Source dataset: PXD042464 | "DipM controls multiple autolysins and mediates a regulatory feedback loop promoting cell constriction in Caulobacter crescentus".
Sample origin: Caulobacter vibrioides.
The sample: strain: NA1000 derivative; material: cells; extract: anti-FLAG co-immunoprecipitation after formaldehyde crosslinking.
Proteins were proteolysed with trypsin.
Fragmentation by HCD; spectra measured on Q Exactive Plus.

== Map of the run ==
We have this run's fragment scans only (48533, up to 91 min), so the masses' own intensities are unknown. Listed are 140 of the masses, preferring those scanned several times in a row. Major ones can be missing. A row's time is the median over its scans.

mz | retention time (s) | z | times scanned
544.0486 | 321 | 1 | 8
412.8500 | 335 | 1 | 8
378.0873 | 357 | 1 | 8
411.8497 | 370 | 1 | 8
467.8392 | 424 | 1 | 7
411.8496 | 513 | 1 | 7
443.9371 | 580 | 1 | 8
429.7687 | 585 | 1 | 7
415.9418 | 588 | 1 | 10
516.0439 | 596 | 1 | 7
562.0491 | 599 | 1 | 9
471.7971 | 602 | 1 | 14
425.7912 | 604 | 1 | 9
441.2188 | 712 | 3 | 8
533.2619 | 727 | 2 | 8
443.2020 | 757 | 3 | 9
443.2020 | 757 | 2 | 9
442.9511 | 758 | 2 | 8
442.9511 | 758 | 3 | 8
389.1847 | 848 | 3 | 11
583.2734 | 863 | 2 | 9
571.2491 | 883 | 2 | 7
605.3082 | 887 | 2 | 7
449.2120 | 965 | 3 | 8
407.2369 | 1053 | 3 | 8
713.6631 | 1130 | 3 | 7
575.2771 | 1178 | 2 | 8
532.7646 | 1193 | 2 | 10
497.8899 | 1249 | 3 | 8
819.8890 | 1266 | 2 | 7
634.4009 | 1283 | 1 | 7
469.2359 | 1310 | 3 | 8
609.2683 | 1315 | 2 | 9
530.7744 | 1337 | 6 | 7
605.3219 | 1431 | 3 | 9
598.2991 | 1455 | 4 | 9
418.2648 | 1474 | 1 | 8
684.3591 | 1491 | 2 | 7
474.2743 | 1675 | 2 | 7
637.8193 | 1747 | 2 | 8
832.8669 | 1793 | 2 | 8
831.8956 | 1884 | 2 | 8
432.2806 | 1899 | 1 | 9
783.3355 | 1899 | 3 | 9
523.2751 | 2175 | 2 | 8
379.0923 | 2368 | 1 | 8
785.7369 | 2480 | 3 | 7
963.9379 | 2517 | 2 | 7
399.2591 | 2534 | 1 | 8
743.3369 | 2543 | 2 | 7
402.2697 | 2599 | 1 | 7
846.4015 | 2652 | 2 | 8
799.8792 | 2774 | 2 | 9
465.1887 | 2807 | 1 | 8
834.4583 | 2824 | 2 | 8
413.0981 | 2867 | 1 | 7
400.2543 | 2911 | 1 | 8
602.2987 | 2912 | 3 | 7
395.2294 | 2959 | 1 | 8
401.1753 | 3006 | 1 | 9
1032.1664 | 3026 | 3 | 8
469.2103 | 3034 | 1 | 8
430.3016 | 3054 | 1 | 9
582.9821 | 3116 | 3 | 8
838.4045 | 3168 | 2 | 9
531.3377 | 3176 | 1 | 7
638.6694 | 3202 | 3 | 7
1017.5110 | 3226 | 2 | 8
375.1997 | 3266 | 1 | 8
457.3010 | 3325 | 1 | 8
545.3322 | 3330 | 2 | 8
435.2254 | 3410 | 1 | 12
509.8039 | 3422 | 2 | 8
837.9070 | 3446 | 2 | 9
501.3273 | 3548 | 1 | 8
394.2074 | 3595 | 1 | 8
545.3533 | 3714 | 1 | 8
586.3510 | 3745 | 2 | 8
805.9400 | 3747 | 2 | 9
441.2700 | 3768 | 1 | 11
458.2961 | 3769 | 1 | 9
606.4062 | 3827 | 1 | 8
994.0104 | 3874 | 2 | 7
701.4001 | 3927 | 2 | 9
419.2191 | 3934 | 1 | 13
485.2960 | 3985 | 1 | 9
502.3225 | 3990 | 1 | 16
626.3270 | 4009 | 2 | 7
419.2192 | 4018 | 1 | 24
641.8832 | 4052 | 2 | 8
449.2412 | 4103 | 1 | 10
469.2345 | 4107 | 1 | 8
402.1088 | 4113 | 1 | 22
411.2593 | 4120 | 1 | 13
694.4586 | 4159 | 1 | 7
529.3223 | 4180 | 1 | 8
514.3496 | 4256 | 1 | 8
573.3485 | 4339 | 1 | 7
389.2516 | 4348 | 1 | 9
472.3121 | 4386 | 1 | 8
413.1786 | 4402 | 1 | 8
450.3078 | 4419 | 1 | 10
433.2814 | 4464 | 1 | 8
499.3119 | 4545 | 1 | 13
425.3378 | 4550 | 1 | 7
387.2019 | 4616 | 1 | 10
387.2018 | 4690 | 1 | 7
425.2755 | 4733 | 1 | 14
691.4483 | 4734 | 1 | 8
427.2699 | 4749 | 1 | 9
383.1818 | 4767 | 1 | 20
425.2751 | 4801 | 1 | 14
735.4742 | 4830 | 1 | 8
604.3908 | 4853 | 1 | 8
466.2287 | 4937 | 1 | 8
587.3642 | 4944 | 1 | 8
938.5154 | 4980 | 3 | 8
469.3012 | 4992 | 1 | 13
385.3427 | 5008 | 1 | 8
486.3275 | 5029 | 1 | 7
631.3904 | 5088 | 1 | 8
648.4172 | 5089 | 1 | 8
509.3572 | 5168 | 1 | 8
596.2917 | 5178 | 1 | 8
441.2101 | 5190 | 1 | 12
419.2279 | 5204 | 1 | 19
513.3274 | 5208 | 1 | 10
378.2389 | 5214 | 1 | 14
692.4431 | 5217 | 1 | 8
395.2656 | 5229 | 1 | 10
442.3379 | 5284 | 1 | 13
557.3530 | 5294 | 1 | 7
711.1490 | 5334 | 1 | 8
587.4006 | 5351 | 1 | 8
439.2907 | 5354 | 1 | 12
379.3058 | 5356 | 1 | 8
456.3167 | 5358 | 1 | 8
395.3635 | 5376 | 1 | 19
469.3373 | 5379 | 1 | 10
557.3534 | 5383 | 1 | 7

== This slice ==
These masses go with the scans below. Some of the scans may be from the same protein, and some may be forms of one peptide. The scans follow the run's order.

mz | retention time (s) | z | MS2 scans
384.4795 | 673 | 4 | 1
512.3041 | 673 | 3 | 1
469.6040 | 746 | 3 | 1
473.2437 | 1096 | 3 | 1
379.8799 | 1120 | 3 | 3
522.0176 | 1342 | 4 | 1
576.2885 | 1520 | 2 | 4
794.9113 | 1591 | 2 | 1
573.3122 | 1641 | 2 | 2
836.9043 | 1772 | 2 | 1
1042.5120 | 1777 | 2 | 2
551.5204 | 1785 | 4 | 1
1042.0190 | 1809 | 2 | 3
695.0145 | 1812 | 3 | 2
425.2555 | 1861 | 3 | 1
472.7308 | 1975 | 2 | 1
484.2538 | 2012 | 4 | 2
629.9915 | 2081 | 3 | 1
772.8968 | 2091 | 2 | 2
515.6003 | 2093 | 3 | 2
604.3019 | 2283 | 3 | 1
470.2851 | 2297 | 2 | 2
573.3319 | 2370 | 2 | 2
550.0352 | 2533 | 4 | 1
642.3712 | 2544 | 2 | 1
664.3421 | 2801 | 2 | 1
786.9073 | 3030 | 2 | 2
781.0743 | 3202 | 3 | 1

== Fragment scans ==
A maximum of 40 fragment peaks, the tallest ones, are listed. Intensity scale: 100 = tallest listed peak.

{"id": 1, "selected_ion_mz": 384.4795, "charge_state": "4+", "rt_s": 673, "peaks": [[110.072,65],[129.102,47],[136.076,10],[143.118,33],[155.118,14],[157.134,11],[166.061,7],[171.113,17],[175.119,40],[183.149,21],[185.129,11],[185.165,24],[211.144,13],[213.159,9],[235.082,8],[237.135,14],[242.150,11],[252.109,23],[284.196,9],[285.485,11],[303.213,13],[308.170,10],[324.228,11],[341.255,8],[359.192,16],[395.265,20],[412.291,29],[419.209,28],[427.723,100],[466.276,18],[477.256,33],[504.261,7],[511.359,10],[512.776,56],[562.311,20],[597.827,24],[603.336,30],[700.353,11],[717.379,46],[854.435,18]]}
Candidate: KVLAVAVHNHYKR
Estimated confidence: 0.99
From: ATP-dependent Clp protease ATP-binding subunit ClpX (clpX, B8GX14)
Peak labels: 110.072 imm H; 136.076 imm Y; 143.118 internal AV-CO; 157.134 internal LA-CO; 171.113 internal AV; 175.119 y(1); 185.129 internal LA; 185.165 internal VL-CO; 211.144 b(2)-NH3; 213.159 internal VL; 237.135 internal VH; 242.150 internal AVA; 252.109 internal HN; 284.196 internal VLA; 285.485 y(6)+++; 303.213 y(2); 308.170 internal AVH; 324.228 b(3)-NH3; 341.255 b(3); 359.192 y(5)++; 395.265 b(4)-NH3; 412.291 b(4); 419.209 y(6)-NH3++; 427.723 y(6)++; 466.276 y(3); 477.256 y(7)++; 504.261 y(8)-NH3++; 511.359 b(5); 512.776 y(8)++; 562.311 y(9)++; 597.827 y(10)++; 603.336 y(4); 700.353 y(5)-NH3; 717.379 y(5); 854.435 y(6)

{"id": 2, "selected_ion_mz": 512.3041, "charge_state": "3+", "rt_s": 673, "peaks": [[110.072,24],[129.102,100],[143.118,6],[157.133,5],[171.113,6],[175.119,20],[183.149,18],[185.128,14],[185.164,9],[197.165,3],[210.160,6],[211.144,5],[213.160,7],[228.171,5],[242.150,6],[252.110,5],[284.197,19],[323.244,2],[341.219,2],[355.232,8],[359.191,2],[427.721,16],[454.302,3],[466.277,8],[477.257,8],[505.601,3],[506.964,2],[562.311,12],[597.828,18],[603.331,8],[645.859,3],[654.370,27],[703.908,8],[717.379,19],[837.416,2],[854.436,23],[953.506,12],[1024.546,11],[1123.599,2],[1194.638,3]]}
Same neutral mass as scan 1, at another charge and at about the same time. Shared peaks include scan 1's y(4), y(5), y(5)++, y(6), y(6)++, y(7)++, y(9)++ and y(10)++.
Candidate: KVLAVAVHNHYKR
Estimated confidence: 0.99
From: ATP-dependent Clp protease ATP-binding subunit ClpX (clpX, B8GX14)
Peak labels: 110.072 imm H; 143.118 internal AV-CO; 157.133 internal LA-CO; 171.113 internal AV; 175.119 y(1); 185.128 internal LA; 185.164 internal VL-CO; 210.160 b(2)-H2O; 211.144 b(2)-NH3; 213.160 internal VL; 228.171 b(2); 242.150 internal AVA; 252.110 internal HN; 284.197 internal VLA; 323.244 b(3)-H2O; 341.219 internal AVAV; 355.232 internal LAVA; 359.191 y(5)++; 427.721 y(6)++; 466.277 y(3); 477.257 y(7)++; 562.311 y(9)++; 597.828 y(10)++; 603.331 y(4); 645.859 y(11)-NH3++; 654.370 y(11)++; 703.908 y(12)++; 717.379 y(5); 837.416 y(6)-NH3; 854.436 y(6); 953.506 y(7); 1024.546 y(8); 1123.599 y(9); 1194.638 y(10)

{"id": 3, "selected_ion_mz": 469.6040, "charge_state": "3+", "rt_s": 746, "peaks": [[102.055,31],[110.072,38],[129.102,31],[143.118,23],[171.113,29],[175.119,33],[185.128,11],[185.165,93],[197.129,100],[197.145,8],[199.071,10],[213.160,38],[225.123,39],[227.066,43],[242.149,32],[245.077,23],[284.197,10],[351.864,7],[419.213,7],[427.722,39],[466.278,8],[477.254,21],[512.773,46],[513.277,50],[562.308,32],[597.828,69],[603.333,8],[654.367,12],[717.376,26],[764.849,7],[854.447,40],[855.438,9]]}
Against scan 1, this peptide measures about 128.10 Da lighter. The peaks in common include scan 1's y(4), y(5), y(6), y(6)++, y(7)++, y(8)++, y(9)++ and y(10)++. Moved by the same mass: that scan's b(3) to 213.160 (b(2) here), b(4) to 284.197 (b(3) here).
Candidate: VLAVAVHNHYKR
Estimated confidence: 0.99
From: ATP-dependent Clp protease ATP-binding subunit ClpX (clpX, B8GX14)
Peak labels: 110.072 imm H; 143.118 internal AV-CO; 171.113 internal AV; 175.119 y(1); 185.128 internal LA; 185.165 a(2); 213.160 b(2); 242.149 internal AVA; 284.197 b(3); 419.213 y(6)-NH3++; 427.722 y(6)++; 466.278 y(3); 477.254 y(7)++; 512.773 y(8)++; 513.277 y(8)++ isotope; 562.308 y(9)++; 597.828 y(10)++; 603.333 y(4); 654.367 y(11)++; 717.376 y(5); 854.447 y(6)

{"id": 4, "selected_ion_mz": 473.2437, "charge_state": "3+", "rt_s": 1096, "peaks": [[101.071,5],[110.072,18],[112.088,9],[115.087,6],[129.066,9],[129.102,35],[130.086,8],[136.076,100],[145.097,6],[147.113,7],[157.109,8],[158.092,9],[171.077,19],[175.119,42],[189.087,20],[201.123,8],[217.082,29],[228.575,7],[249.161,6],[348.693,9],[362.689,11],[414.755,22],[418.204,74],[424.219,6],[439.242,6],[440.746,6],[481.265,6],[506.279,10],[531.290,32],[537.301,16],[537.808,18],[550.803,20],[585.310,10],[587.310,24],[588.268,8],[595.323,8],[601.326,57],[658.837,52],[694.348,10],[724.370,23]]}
Candidate: TDTLRHYIGGER
Estimated confidence: 0.99
From: Alpha-ketoglutaric semialdehyde dehydrogenase xylA (xylA, A0A0H3C801)
Peak labels: 110.072 imm H; 112.088 imm R-NH3; 136.076 imm Y; 157.109 y(1)-H2O; 158.092 y(1)-NH3; 175.119 y(1); 189.087 a(2); 217.082 b(2); 362.689 b(6)++; 418.204 y(4); 531.290 y(5); 550.803 y(9)++; 587.310 b(5); 601.326 y(10)++; 658.837 y(11)++; 694.348 y(6); 724.370 b(6)

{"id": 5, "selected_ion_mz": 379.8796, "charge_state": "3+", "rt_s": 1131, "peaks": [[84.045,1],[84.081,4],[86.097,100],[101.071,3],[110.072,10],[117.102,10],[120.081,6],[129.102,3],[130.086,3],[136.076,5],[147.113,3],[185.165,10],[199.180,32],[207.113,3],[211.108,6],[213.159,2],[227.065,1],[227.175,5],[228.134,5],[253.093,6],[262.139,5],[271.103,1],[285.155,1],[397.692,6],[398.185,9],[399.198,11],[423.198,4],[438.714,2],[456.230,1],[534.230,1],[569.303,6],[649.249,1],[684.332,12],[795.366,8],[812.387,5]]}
Candidate: LIVQDGIHDK
Estimated confidence: 0.99
From: Alpha-ketoglutaric semialdehyde dehydrogenase xylA (xylA, A0A0H3C801)
Peak labels: 84.045 imm Q-NH3; 84.081 imm K-NH3; 86.097 imm L/I; 101.071 imm Q; 110.072 imm H; 129.102 y(1)-H2O; 130.086 y(1)-NH3; 147.113 y(1); 185.165 internal IV-CO; 199.180 a(2); 213.159 internal IV; 227.175 b(2); 228.134 internal VQ; 253.093 internal HD; 262.139 y(2); 285.155 y(5)++; 397.692 y(7)-H2O++; 398.185 y(7)-NH3++; 399.198 y(3); 423.198 internal DGIH; 456.230 y(8)++; 569.303 y(5); 684.332 y(6); 795.366 y(7)-NH3; 812.387 y(7)

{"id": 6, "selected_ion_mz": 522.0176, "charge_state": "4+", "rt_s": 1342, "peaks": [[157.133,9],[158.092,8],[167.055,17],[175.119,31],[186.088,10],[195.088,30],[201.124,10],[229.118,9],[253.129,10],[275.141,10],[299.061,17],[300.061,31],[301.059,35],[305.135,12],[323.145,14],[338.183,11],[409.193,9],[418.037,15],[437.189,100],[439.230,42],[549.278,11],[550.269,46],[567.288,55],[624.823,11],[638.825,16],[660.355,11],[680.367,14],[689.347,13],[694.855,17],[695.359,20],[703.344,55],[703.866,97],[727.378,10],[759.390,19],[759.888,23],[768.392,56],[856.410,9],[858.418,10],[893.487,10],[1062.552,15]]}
Candidate: HGQNLESTRPGVEIQTYR
Estimated confidence: 0.99
From: Alpha-ketoglutaric semialdehyde dehydrogenase xylA (xylA, A0A0H3C801)
Peak labels: 158.092 y(1)-NH3; 175.119 y(1); 186.088 internal GQ; 195.088 b(2); 201.124 internal VE-CO; 229.118 internal VE; 275.141 y(4)-H2O++; 305.135 b(3)-H2O; 323.145 b(3); 338.183 y(2); 409.193 a(4); 437.189 b(4); 439.230 y(3); 549.278 y(4)-H2O; 550.269 b(5); 567.288 y(4); 638.825 b(12)++; 660.355 y(11)++; 680.367 y(5); 695.359 y(12)-NH3++; 703.344 b(13)++; 703.866 y(12)++; 759.390 y(13)-H2O++; 759.888 b(14)++; 768.392 y(13)++; 1062.552 y(9)

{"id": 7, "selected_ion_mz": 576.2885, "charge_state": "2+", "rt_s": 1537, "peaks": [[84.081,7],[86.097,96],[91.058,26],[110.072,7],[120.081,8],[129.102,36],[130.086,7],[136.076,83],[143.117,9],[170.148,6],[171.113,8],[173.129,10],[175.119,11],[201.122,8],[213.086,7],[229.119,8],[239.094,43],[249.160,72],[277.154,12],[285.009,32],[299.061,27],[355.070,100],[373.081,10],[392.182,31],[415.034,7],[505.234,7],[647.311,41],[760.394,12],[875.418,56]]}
Candidate: YIDIAASEGGR
Estimated confidence: 0.99
From: Alpha-ketoglutaric semialdehyde dehydrogenase xylA (xylA, A0A0H3C801)
Peak labels: 86.097 imm L/I; 136.076 imm Y; 175.119 y(1); 201.122 internal ID-CO; 229.119 internal ID; 249.160 a(2); 277.154 b(2); 392.182 b(3); 505.234 y(5); 647.311 y(7); 760.394 y(8); 875.418 y(9)

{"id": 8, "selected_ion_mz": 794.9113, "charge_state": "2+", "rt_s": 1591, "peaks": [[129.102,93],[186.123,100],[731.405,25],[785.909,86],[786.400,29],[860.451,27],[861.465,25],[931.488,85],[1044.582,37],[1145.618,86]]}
Candidate: EEGKTLAEGIGETVR
Estimated confidence: 0.90
From: Alpha-ketoglutaric semialdehyde dehydrogenase xylA (xylA, A0A0H3C801)
Peak labels: 186.123 internal GK; 731.405 y(7); 785.909 precursor-H2O++; 786.400 precursor-NH3++; 860.451 y(8); 931.488 y(9); 1044.582 y(10); 1145.618 y(11)

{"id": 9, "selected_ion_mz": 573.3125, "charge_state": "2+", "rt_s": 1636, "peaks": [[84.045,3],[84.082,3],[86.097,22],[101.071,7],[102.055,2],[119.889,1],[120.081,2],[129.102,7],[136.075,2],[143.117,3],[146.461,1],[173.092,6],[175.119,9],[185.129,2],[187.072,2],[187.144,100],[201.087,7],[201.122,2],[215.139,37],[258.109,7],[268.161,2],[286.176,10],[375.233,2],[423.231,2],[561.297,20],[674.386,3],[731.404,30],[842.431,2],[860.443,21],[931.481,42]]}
Compared with scan 8, the neutral mass is about 443.20 Da lighter. Shared peaks include scan 8's y(7), y(8) and y(9).
Candidate: TLAEGIGETVR
Estimated confidence: 0.99
From: Alpha-ketoglutaric semialdehyde dehydrogenase xylA (xylA, A0A0H3C801)
Peak labels: 84.045 imm E-H2O; 86.097 imm L/I; 102.055 imm E; 173.092 internal AE-CO; 175.119 y(1); 185.129 internal LA; 187.072 internal EG; 187.144 a(2); 201.087 internal AE; 201.122 internal TV; 215.139 b(2); 258.109 internal AEG; 268.161 b(3)-H2O; 286.176 b(3); 375.233 y(3); 561.297 y(5); 674.386 y(6); 731.404 y(7); 842.431 y(8)-H2O; 860.443 y(8); 931.481 y(9)

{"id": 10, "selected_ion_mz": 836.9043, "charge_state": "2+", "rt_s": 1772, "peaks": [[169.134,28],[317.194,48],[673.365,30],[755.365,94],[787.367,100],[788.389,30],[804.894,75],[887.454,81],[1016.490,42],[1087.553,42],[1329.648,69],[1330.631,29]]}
Candidate: VPM[Oxidation]GGQAEVDAAVDAAR
Estimated confidence: 0.99
From: Alpha-ketoglutaric semialdehyde dehydrogenase xylA (xylA, A0A0H3C801)
Peak labels: 169.134 a(2); 317.194 y(3); 673.365 y(7); 755.365 y(16)-CH4SO++; 787.367 y(16)++; 788.389 y(8); 887.454 y(9); 1016.490 y(10); 1087.553 y(11); 1329.648 y(14)

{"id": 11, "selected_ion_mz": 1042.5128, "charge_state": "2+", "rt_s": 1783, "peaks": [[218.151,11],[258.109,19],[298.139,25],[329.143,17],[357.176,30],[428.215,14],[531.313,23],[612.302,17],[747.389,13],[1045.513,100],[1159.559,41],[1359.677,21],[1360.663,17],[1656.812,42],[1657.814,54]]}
Candidate: VAADAPAESLNPSNTN[Deamidated]DVVAK
Estimated confidence: 0.85
From: Alpha-ketoglutaric semialdehyde dehydrogenase xylA (xylA, A0A0H3C801)
Peak labels: 218.151 y(2); 258.109 internal AAD; 298.139 internal PAE; 329.143 internal AADA; 357.176 b(4); 428.215 b(5); 531.313 y(5); 612.302 internal PAESLN; 747.389 y(7); 1045.513 y(10); 1159.559 y(11); 1359.677 y(13); 1656.812 y(16); 1657.814 y(16) isotope

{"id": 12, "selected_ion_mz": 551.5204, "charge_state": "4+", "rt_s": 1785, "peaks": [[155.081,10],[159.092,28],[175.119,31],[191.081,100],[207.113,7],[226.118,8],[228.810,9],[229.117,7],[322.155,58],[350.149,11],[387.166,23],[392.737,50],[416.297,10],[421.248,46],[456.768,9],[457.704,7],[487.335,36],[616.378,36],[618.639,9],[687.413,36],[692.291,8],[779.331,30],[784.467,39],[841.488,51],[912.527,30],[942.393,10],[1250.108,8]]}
Candidate: YWSPEHQEAYAGPAEALKR
Estimated confidence: 0.99
From: DUF2093 domain-containing protein (CCNA_02330, A0A0H3CA61)
Peak labels: 155.081 internal GP; 159.092 imm W; 175.119 y(1); 226.118 internal AGP; 322.155 a(2); 350.149 b(2); 392.737 y(7)++; 416.297 y(3); 421.248 y(8)++; 456.768 y(9)++; 487.335 y(4); 616.378 y(5); 618.639 y(17)+++; 687.413 y(6); 784.467 y(7); 841.488 y(8); 912.527 y(9)

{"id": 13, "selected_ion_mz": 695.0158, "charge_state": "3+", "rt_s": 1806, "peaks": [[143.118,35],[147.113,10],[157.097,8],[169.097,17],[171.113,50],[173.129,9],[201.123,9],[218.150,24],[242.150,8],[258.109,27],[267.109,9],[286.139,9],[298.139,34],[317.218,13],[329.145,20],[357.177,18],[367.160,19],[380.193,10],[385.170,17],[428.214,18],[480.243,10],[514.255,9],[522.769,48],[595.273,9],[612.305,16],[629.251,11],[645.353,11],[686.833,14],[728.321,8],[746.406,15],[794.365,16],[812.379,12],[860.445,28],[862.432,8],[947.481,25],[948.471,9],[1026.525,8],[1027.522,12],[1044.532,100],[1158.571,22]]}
Against scan 11, this peptide measures about 0.99 Da lighter. The peaks in common include scan 11's b(4), b(5) and y(2). Shifted by that mass: scan 11's y(7) to 746.406, y(10) to 1044.532, y(11) to 1158.571.
Candidate: VAADAPAESLNPSNTNDVVAK
Estimated confidence: 0.99
From: Alpha-ketoglutaric semialdehyde dehydrogenase xylA (xylA, A0A0H3C801)
Peak labels: 143.118 a(2); 147.113 y(1); 169.097 internal AP; 171.113 b(2); 201.123 y(2)-NH3; 218.150 y(2); 242.150 b(3); 258.109 internal AAD; 298.139 internal PAE; 317.218 y(3); 329.145 internal NDV; 357.177 b(4); 385.170 internal PAES; 428.214 b(5); 514.255 y(10)-NH3++; 522.769 y(10)++; 629.251 internal PSNTND; 645.353 y(6); 746.406 y(7); 794.365 b(9)-H2O; 812.379 b(9); 860.445 y(8); 947.481 y(9); 1026.525 y(10)-H2O; 1044.532 y(10); 1158.571 y(11)

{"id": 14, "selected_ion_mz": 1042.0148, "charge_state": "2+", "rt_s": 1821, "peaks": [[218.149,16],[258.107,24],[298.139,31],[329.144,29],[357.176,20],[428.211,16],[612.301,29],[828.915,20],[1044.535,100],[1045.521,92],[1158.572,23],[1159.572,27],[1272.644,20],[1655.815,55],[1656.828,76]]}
The same neutral mass as scan 13, in a different charge state and at about the same time. Recurring here: scan 13's b(4), b(5), y(2), y(10) and y(11).
Candidate: VAADAPAESLNPSNTNDVVAK
Estimated confidence: 0.90
From: Alpha-ketoglutaric semialdehyde dehydrogenase xylA (xylA, A0A0H3C801)
Peak labels: 218.149 y(2); 258.107 internal AAD; 298.139 internal PAE; 329.144 internal NDV; 357.176 b(4); 428.211 b(5); 612.301 internal PAESLN; 1044.535 y(10); 1158.572 y(11); 1159.572 y(11) isotope; 1655.815 y(16); 1656.828 y(16) isotope

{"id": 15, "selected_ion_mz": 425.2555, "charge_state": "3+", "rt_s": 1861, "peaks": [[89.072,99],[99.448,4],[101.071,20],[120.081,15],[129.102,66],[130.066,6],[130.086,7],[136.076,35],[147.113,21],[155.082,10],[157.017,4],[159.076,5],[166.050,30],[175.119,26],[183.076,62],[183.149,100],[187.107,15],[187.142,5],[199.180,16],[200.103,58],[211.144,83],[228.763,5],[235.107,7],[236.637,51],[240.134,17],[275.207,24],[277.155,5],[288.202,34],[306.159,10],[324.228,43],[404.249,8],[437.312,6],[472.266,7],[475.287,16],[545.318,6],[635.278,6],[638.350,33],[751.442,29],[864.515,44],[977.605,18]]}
Candidate: AQPLLIYAEKK
Estimated confidence: 0.99
From: ATP-dependent Clp protease ATP-binding subunit ClpX (clpX, B8GX14)
Peak labels: 101.071 imm Q; 129.102 y(1)-H2O; 130.086 y(1)-NH3; 136.076 imm Y; 147.113 y(1); 183.076 b(2)-NH3; 200.103 b(2); 275.207 y(2); 324.228 internal PLL; 404.249 y(3); 437.312 internal PLLI; 475.287 y(4); 638.350 y(5); 751.442 y(6); 864.515 y(7); 977.605 y(8)

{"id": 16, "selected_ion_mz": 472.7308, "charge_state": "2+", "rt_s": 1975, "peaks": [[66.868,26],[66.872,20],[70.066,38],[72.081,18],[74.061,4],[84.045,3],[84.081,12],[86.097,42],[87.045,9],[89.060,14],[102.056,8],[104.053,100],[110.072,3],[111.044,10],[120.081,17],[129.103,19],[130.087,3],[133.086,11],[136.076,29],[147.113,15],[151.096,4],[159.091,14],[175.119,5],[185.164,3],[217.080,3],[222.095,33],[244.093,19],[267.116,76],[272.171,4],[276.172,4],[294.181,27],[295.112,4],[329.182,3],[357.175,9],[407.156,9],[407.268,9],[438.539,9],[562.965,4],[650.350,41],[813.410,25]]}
Candidate: MYGGEIFK
Estimated confidence: 0.99
From: Branched-chain-amino-acid aminotransferase (ilvE, A0A0H3CB77)
Peak labels: 84.045 imm E-H2O; 84.081 imm K-NH3; 86.097 imm L/I; 102.056 imm E; 104.053 imm M; 120.081 imm F; 129.103 y(1)-H2O; 130.087 y(1)-NH3; 136.076 imm Y; 147.113 y(1); 244.093 internal GGE; 267.116 a(2); 276.172 y(2)-H2O; 294.181 y(2); 295.112 b(2); 357.175 internal GGEI; 407.156 internal YGGE; 407.268 y(3); 650.350 y(6); 813.410 y(7)

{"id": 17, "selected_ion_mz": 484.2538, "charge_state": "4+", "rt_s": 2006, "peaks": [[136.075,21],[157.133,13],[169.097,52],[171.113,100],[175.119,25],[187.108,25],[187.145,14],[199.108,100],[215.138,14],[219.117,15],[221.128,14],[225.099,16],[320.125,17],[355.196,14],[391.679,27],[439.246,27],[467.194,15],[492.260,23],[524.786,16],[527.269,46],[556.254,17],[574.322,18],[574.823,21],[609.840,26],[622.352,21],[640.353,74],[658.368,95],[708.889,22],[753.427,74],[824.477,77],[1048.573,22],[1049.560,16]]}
Candidate: DGFTPTPAVSHAILTHNR
Estimated confidence: 0.99
From: Phosphoglucomutase (CCNA_00083, A0A0H3C2P3)
Peak labels: 169.097 internal PA; 171.113 internal AV; 175.119 y(1); 187.108 internal VS; 187.145 internal LT-CO; 199.108 internal TP; 215.138 internal LT; 225.099 internal SH; 320.125 b(3); 355.196 internal PAVS; 439.246 y(12)+++; 492.260 internal PAVSH; 524.786 y(9)++; 527.269 y(4); 574.322 y(10)++; 574.823 y(10)++ isotope; 609.840 y(11)++; 640.353 y(5); 658.368 y(12)++; 708.889 y(13)++; 824.477 y(7); 1048.573 y(9)

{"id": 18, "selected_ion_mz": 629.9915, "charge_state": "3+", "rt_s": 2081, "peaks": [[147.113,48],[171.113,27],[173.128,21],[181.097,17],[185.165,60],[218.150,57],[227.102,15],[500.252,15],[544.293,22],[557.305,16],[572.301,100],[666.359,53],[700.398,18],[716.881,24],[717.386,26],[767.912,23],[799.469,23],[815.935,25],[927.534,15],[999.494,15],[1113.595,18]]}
Candidate: AGEPTTFAWQVKPGAEAK
Estimated confidence: 0.99
From: Stalk-specific protein X (stpX, A0A0H3C927)
Peak labels: 147.113 y(1); 218.150 y(2); 227.102 internal EP; 544.293 y(15)+++; 557.305 y(10)++; 572.301 y(6); 666.359 y(12)++; 700.398 y(7); 716.881 y(13)++; 717.386 y(13)++ isotope; 799.469 y(8); 815.935 y(15)++; 927.534 y(9); 1113.595 y(10)

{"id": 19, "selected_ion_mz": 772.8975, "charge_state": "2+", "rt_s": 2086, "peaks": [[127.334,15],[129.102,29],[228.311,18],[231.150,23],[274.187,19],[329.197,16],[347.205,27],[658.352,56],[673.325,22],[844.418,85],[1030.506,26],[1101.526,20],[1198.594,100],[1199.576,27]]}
Candidate: KAFPAWADASPEVR
Estimated confidence: 0.99
From: Alpha-ketoglutaric semialdehyde dehydrogenase xylA (xylA, A0A0H3C801)
Peak labels: 274.187 y(2); 329.197 b(3)-H2O; 347.205 b(3); 658.352 y(6); 673.325 y(12)++; 844.418 y(8); 1030.506 y(9); 1101.526 y(10); 1198.594 y(11)

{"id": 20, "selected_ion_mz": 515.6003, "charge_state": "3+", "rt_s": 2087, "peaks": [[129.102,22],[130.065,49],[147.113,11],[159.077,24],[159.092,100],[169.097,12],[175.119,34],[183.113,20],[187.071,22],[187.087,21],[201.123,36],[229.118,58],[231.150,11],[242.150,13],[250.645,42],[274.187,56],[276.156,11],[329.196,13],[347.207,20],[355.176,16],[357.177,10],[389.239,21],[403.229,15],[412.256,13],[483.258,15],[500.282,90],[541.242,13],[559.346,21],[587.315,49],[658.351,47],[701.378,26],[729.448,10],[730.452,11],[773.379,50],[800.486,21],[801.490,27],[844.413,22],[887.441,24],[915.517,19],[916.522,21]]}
The same neutral mass as scan 19, at another charge and at about the same time. The peaks in common include scan 19's b(3), y(2), y(6) and y(8).
Candidate: KAFPAWADASPEVR
Estimated confidence: 0.99
From: Alpha-ketoglutaric semialdehyde dehydrogenase xylA (xylA, A0A0H3C801)
Peak labels: 159.077 internal AS; 159.092 imm W; 169.097 internal PA; 175.119 y(1); 183.113 b(2)-NH3; 187.071 internal AD; 201.123 internal EV-CO; 229.118 internal EV; 250.645 y(4)++; 274.187 y(2); 329.196 b(3)-H2O; 347.207 b(3); 355.176 internal PAW; 403.229 y(3); 483.258 y(4)-NH3; 500.282 y(4); 541.242 internal PAWAD; 587.315 y(5); 658.351 y(6); 701.378 b(6); 773.379 y(7); 844.413 y(8); 887.441 b(8)

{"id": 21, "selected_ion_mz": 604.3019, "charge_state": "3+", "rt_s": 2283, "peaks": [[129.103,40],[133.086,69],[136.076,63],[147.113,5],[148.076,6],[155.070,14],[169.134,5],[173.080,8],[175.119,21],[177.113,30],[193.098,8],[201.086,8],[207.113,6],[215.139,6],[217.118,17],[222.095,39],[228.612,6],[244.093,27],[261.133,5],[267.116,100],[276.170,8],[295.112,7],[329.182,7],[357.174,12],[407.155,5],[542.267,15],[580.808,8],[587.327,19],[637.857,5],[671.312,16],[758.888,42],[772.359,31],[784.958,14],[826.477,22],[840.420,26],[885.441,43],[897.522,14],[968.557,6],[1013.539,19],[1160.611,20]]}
Against scan 16, the neutral mass is about 866.44 Da heavier. Shared peaks include that scan's b(2). Moved by the same mass: scan 16's y(1) to 1013.539 (y(8) here), y(2) to 1160.611 (y(9) here).
Candidate: MYGGEIFKLTEHTER
Estimated confidence: 0.90
From: Branched-chain-amino-acid aminotransferase (ilvE, A0A0H3CB77)
Peak labels: 136.076 imm Y; 175.119 y(1); 215.139 internal LT; 244.093 internal GGE; 267.116 a(2); 276.170 internal FK; 295.112 b(2); 357.174 internal GGEI; 407.155 internal YGGE; 542.267 y(4); 580.808 y(9)++; 671.312 y(5); 758.888 y(13)++; 772.359 y(6); 840.420 y(14)++; 885.441 y(7); 1013.539 y(8); 1160.611 y(9)

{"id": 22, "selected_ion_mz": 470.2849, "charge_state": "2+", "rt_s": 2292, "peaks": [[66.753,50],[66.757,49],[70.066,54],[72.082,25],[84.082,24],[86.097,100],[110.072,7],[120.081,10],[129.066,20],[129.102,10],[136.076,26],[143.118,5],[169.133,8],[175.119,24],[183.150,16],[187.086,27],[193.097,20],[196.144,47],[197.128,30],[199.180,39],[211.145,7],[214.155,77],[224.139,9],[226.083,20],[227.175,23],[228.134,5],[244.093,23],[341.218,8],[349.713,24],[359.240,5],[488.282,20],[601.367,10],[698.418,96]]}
Candidate: QIPLEALR
Estimated confidence: 0.99
From: DUF2093 domain-containing protein (CCNA_02330, A0A0H3CA61)
Peak labels: 70.066 imm P; 86.097 imm L/I; 175.119 y(1); 183.150 internal IP-CO; 211.145 internal IP; 214.155 a(2); 224.139 b(2)-H2O; 349.713 y(6)++; 359.240 y(3); 488.282 y(4); 601.367 y(5); 698.418 y(6)

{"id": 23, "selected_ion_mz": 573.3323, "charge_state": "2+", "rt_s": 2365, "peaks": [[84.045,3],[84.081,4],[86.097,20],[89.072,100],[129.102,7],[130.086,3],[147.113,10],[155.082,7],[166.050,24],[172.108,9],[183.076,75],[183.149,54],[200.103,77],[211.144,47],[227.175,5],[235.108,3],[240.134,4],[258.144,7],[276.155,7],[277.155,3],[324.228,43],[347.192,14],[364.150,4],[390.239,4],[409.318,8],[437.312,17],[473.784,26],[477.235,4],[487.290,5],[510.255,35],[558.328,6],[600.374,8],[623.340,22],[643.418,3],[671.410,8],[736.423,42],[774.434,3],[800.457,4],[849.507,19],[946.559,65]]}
Compared with scan 15, the neutral mass is about 128.09 Da lighter. The peaks in common include scan 15's b(2) and y(1). Shifted by that mass: that scan's y(3) to 276.155 (y(2) here), y(4) to 347.192 (y(3) here), y(5) to 510.255 (y(4) here), y(6) to 623.340 (y(5) here), y(7) to 736.423 (y(6) here).
Candidate: AQPLLIYAEK
Estimated confidence: 0.99
From: ATP-dependent Clp protease ATP-binding subunit ClpX (clpX, B8GX14)
Peak labels: 84.045 imm E-H2O; 84.081 imm K-NH3; 86.097 imm L/I; 129.102 y(1)-H2O; 130.086 y(1)-NH3; 147.113 y(1); 172.108 a(2); 183.076 b(2)-NH3; 183.149 internal PL-CO; 200.103 b(2); 211.144 internal PL; 227.175 internal LL; 235.108 internal YA; 258.144 y(2)-H2O; 276.155 y(2); 277.155 internal IY; 324.228 internal PLL; 347.192 y(3); 364.150 internal YAE; 390.239 internal LIY; 437.312 internal PLLI; 473.784 y(8)++; 477.235 internal IYAE; 510.255 y(4); 600.374 internal PLLIY; 623.340 y(5); 671.410 internal PLLIYA; 736.423 y(6); 849.507 y(7); 946.559 y(8)

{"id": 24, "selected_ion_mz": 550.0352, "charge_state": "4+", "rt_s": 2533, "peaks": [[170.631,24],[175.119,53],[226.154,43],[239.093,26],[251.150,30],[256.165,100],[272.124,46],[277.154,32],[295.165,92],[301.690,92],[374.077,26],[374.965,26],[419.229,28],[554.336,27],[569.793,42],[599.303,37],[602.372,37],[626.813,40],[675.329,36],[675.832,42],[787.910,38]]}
Candidate: DGVLHTPKPDC[Carbamidomethyl]FLDGITRR
Estimated confidence: 0.90
From: Branched-chain-amino-acid aminotransferase (ilvE, A0A0H3CB77)
Peak labels: 175.119 y(1); 272.124 b(3); 301.690 y(5)++; 602.372 y(5); 626.813 y(10)++; 675.329 y(11)++; 675.832 y(11)++ isotope; 787.910 y(13)++

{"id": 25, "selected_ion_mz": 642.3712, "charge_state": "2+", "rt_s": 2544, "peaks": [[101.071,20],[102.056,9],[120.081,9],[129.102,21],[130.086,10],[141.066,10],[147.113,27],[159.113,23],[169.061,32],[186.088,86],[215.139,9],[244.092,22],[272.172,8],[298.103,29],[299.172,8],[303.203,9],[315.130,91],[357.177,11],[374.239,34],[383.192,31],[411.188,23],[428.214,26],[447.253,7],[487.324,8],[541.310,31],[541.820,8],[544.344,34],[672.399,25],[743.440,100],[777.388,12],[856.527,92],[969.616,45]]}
Candidate: ANELLAQGLAGVK
Estimated confidence: 0.99
From: Phosphoglucomutase (CCNA_00083, A0A0H3C2P3)
Peak labels: 101.071 imm Q; 102.056 imm E; 129.102 y(1)-H2O; 130.086 y(1)-NH3; 147.113 y(1); 169.061 b(2)-NH3; 186.088 b(2); 244.092 internal NE; 298.103 b(3)-NH3; 299.172 internal QGL; 303.203 y(3); 315.130 b(3); 357.177 internal NEL; 374.239 y(4); 411.188 b(4)-NH3; 428.214 b(4); 487.324 y(5); 541.310 y(11)-NH3++; 544.344 y(6); 672.399 y(7); 743.440 y(8); 856.527 y(9); 969.616 y(10)

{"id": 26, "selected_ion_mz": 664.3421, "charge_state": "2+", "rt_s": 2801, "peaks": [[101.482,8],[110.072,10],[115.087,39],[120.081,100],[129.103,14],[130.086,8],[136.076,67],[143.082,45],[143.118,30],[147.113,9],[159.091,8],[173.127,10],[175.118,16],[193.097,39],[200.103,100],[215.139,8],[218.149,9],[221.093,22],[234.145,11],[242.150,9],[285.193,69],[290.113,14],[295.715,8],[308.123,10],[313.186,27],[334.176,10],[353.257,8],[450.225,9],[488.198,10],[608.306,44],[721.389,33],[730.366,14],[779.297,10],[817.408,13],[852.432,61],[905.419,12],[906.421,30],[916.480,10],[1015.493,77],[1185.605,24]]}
Candidate: AAGLYMIC[Carbamidomethyl]TISK
Estimated confidence: 0.99
From: Branched-chain-amino-acid aminotransferase (ilvE, A0A0H3CB77)
Peak labels: 115.087 a(2); 129.103 y(1)-H2O; 130.086 y(1)-NH3; 136.076 imm Y; 143.082 b(2); 147.113 y(1); 200.103 b(3); 215.139 internal TI; 234.145 y(2); 242.150 internal AGL; 285.193 a(4); 313.186 b(4); 334.176 internal GLY; 608.306 y(5); 721.389 y(6); 852.432 y(7); 1015.493 y(8); 1185.605 y(10)

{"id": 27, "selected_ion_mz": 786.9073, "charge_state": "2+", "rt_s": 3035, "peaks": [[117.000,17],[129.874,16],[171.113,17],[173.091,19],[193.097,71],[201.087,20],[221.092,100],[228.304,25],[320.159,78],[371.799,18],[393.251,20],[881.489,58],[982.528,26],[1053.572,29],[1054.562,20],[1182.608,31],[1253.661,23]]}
Candidate: GYVAEATGANVFFVK
Estimated confidence: 0.99
From: Branched-chain-amino-acid aminotransferase (ilvE, A0A0H3CB77)
Peak labels: 171.113 internal VA; 173.091 internal AT; 193.097 a(2); 201.087 internal AE; 221.092 b(2); 320.159 b(3); 393.251 y(3); 881.489 y(8); 982.528 y(9); 1053.572 y(10); 1182.608 y(11); 1253.661 y(12)

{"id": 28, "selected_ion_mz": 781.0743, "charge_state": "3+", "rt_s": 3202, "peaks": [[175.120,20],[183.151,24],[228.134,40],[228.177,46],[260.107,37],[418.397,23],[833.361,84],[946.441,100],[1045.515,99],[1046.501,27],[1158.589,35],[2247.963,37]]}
Candidate: VQLEM[Oxidation]GGKNPLIVLDDADLER
Estimated confidence: 0.90
From: Alpha-ketoglutaric semialdehyde dehydrogenase xylA (xylA, A0A0H3C801)
Peak labels: 175.120 y(1); 228.134 b(2); 833.361 y(7); 946.441 y(8); 1045.515 y(9); 1158.589 y(10)

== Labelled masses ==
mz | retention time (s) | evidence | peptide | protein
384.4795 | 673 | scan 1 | KVLAVAVHNHYKR | clpX
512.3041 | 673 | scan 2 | KVLAVAVHNHYKR | clpX
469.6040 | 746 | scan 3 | VLAVAVHNHYKR | clpX
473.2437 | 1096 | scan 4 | TDTLRHYIGGER | xylA
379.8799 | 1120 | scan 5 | LIVQDGIHDK | xylA
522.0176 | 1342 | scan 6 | HGQNLESTRPGVEIQTYR | xylA
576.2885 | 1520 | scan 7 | YIDIAASEGGR | xylA
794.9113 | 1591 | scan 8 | EEGKTLAEGIGETVR | xylA
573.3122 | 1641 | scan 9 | TLAEGIGETVR | xylA
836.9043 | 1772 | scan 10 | VPM[Oxidation]GGQAEVDAAVDAAR | xylA
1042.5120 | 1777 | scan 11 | VAADAPAESLNPSNTN[Deamidated]DVVAK | xylA
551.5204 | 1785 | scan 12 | YWSPEHQEAYAGPAEALKR | DUF2093 domain-containing protein (A0A0H3CA61)
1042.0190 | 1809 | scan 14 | VAADAPAESLNPSNTNDVVAK | xylA
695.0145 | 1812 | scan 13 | VAADAPAESLNPSNTNDVVAK | xylA
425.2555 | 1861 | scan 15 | AQPLLIYAEKK | clpX
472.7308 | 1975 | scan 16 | MYGGEIFK | ilvE
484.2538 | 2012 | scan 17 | DGFTPTPAVSHAILTHNR | Phosphoglucomutase (A0A0H3C2P3)
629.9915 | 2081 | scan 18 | AGEPTTFAWQVKPGAEAK | stpX
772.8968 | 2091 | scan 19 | KAFPAWADASPEVR | xylA
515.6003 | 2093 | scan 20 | KAFPAWADASPEVR | xylA
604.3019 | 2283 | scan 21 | MYGGEIFKLTEHTER | ilvE
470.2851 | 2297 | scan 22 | QIPLEALR | DUF2093 domain-containing protein (A0A0H3CA61)
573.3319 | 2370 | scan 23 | AQPLLIYAEK | clpX
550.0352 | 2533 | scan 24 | DGVLHTPKPDC[Carbamidomethyl]FLDGITRR | ilvE
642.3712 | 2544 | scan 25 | ANELLAQGLAGVK | Phosphoglucomutase (A0A0H3C2P3)
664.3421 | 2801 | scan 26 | AAGLYMIC[Carbamidomethyl]TISK | ilvE
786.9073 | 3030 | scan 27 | GYVAEATGANVFFVK | ilvE
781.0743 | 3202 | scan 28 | VQLEM[Oxidation]GGKNPLIVLDDADLER | xylA

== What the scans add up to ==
- Scans 1, 2, 3, 15 and 23: 4 peptides of ATP-dependent Clp protease ATP-binding subunit ClpX (clpX, B8GX14). These scans cover residues 85-97 and 404-414 of its 420 residues.
- Scans 4, 5, 6, 7, 8, 9, 10, 11, 13, 14, 19, 20 and 28: 10 peptides of Alpha-ketoglutaric semialdehyde dehydrogenase xylA (xylA, A0A0H3C801). These scans cover residues 2-65, 90-104, 120-137, 244-264, 287-296 and 335-345 of its 478 residues.
- Scans 12 and 22: 2 peptides of DUF2093 domain-containing protein (CCNA_02330, A0A0H3CA61). These scans cover residues 41-67 of its 71 residues.
- Scans 16, 21, 24, 26 and 27: 5 peptides of Branched-chain-amino-acid aminotransferase (ilvE, A0A0H3CB77). These scans cover residues 46-60, 160-171 and 189-222 of its 296 residues.
- Scans 17 and 25: 2 peptides of Phosphoglucomutase (CCNA_00083, A0A0H3C2P3). These scans cover residues 114-131 and 176-188 of its 546 residues.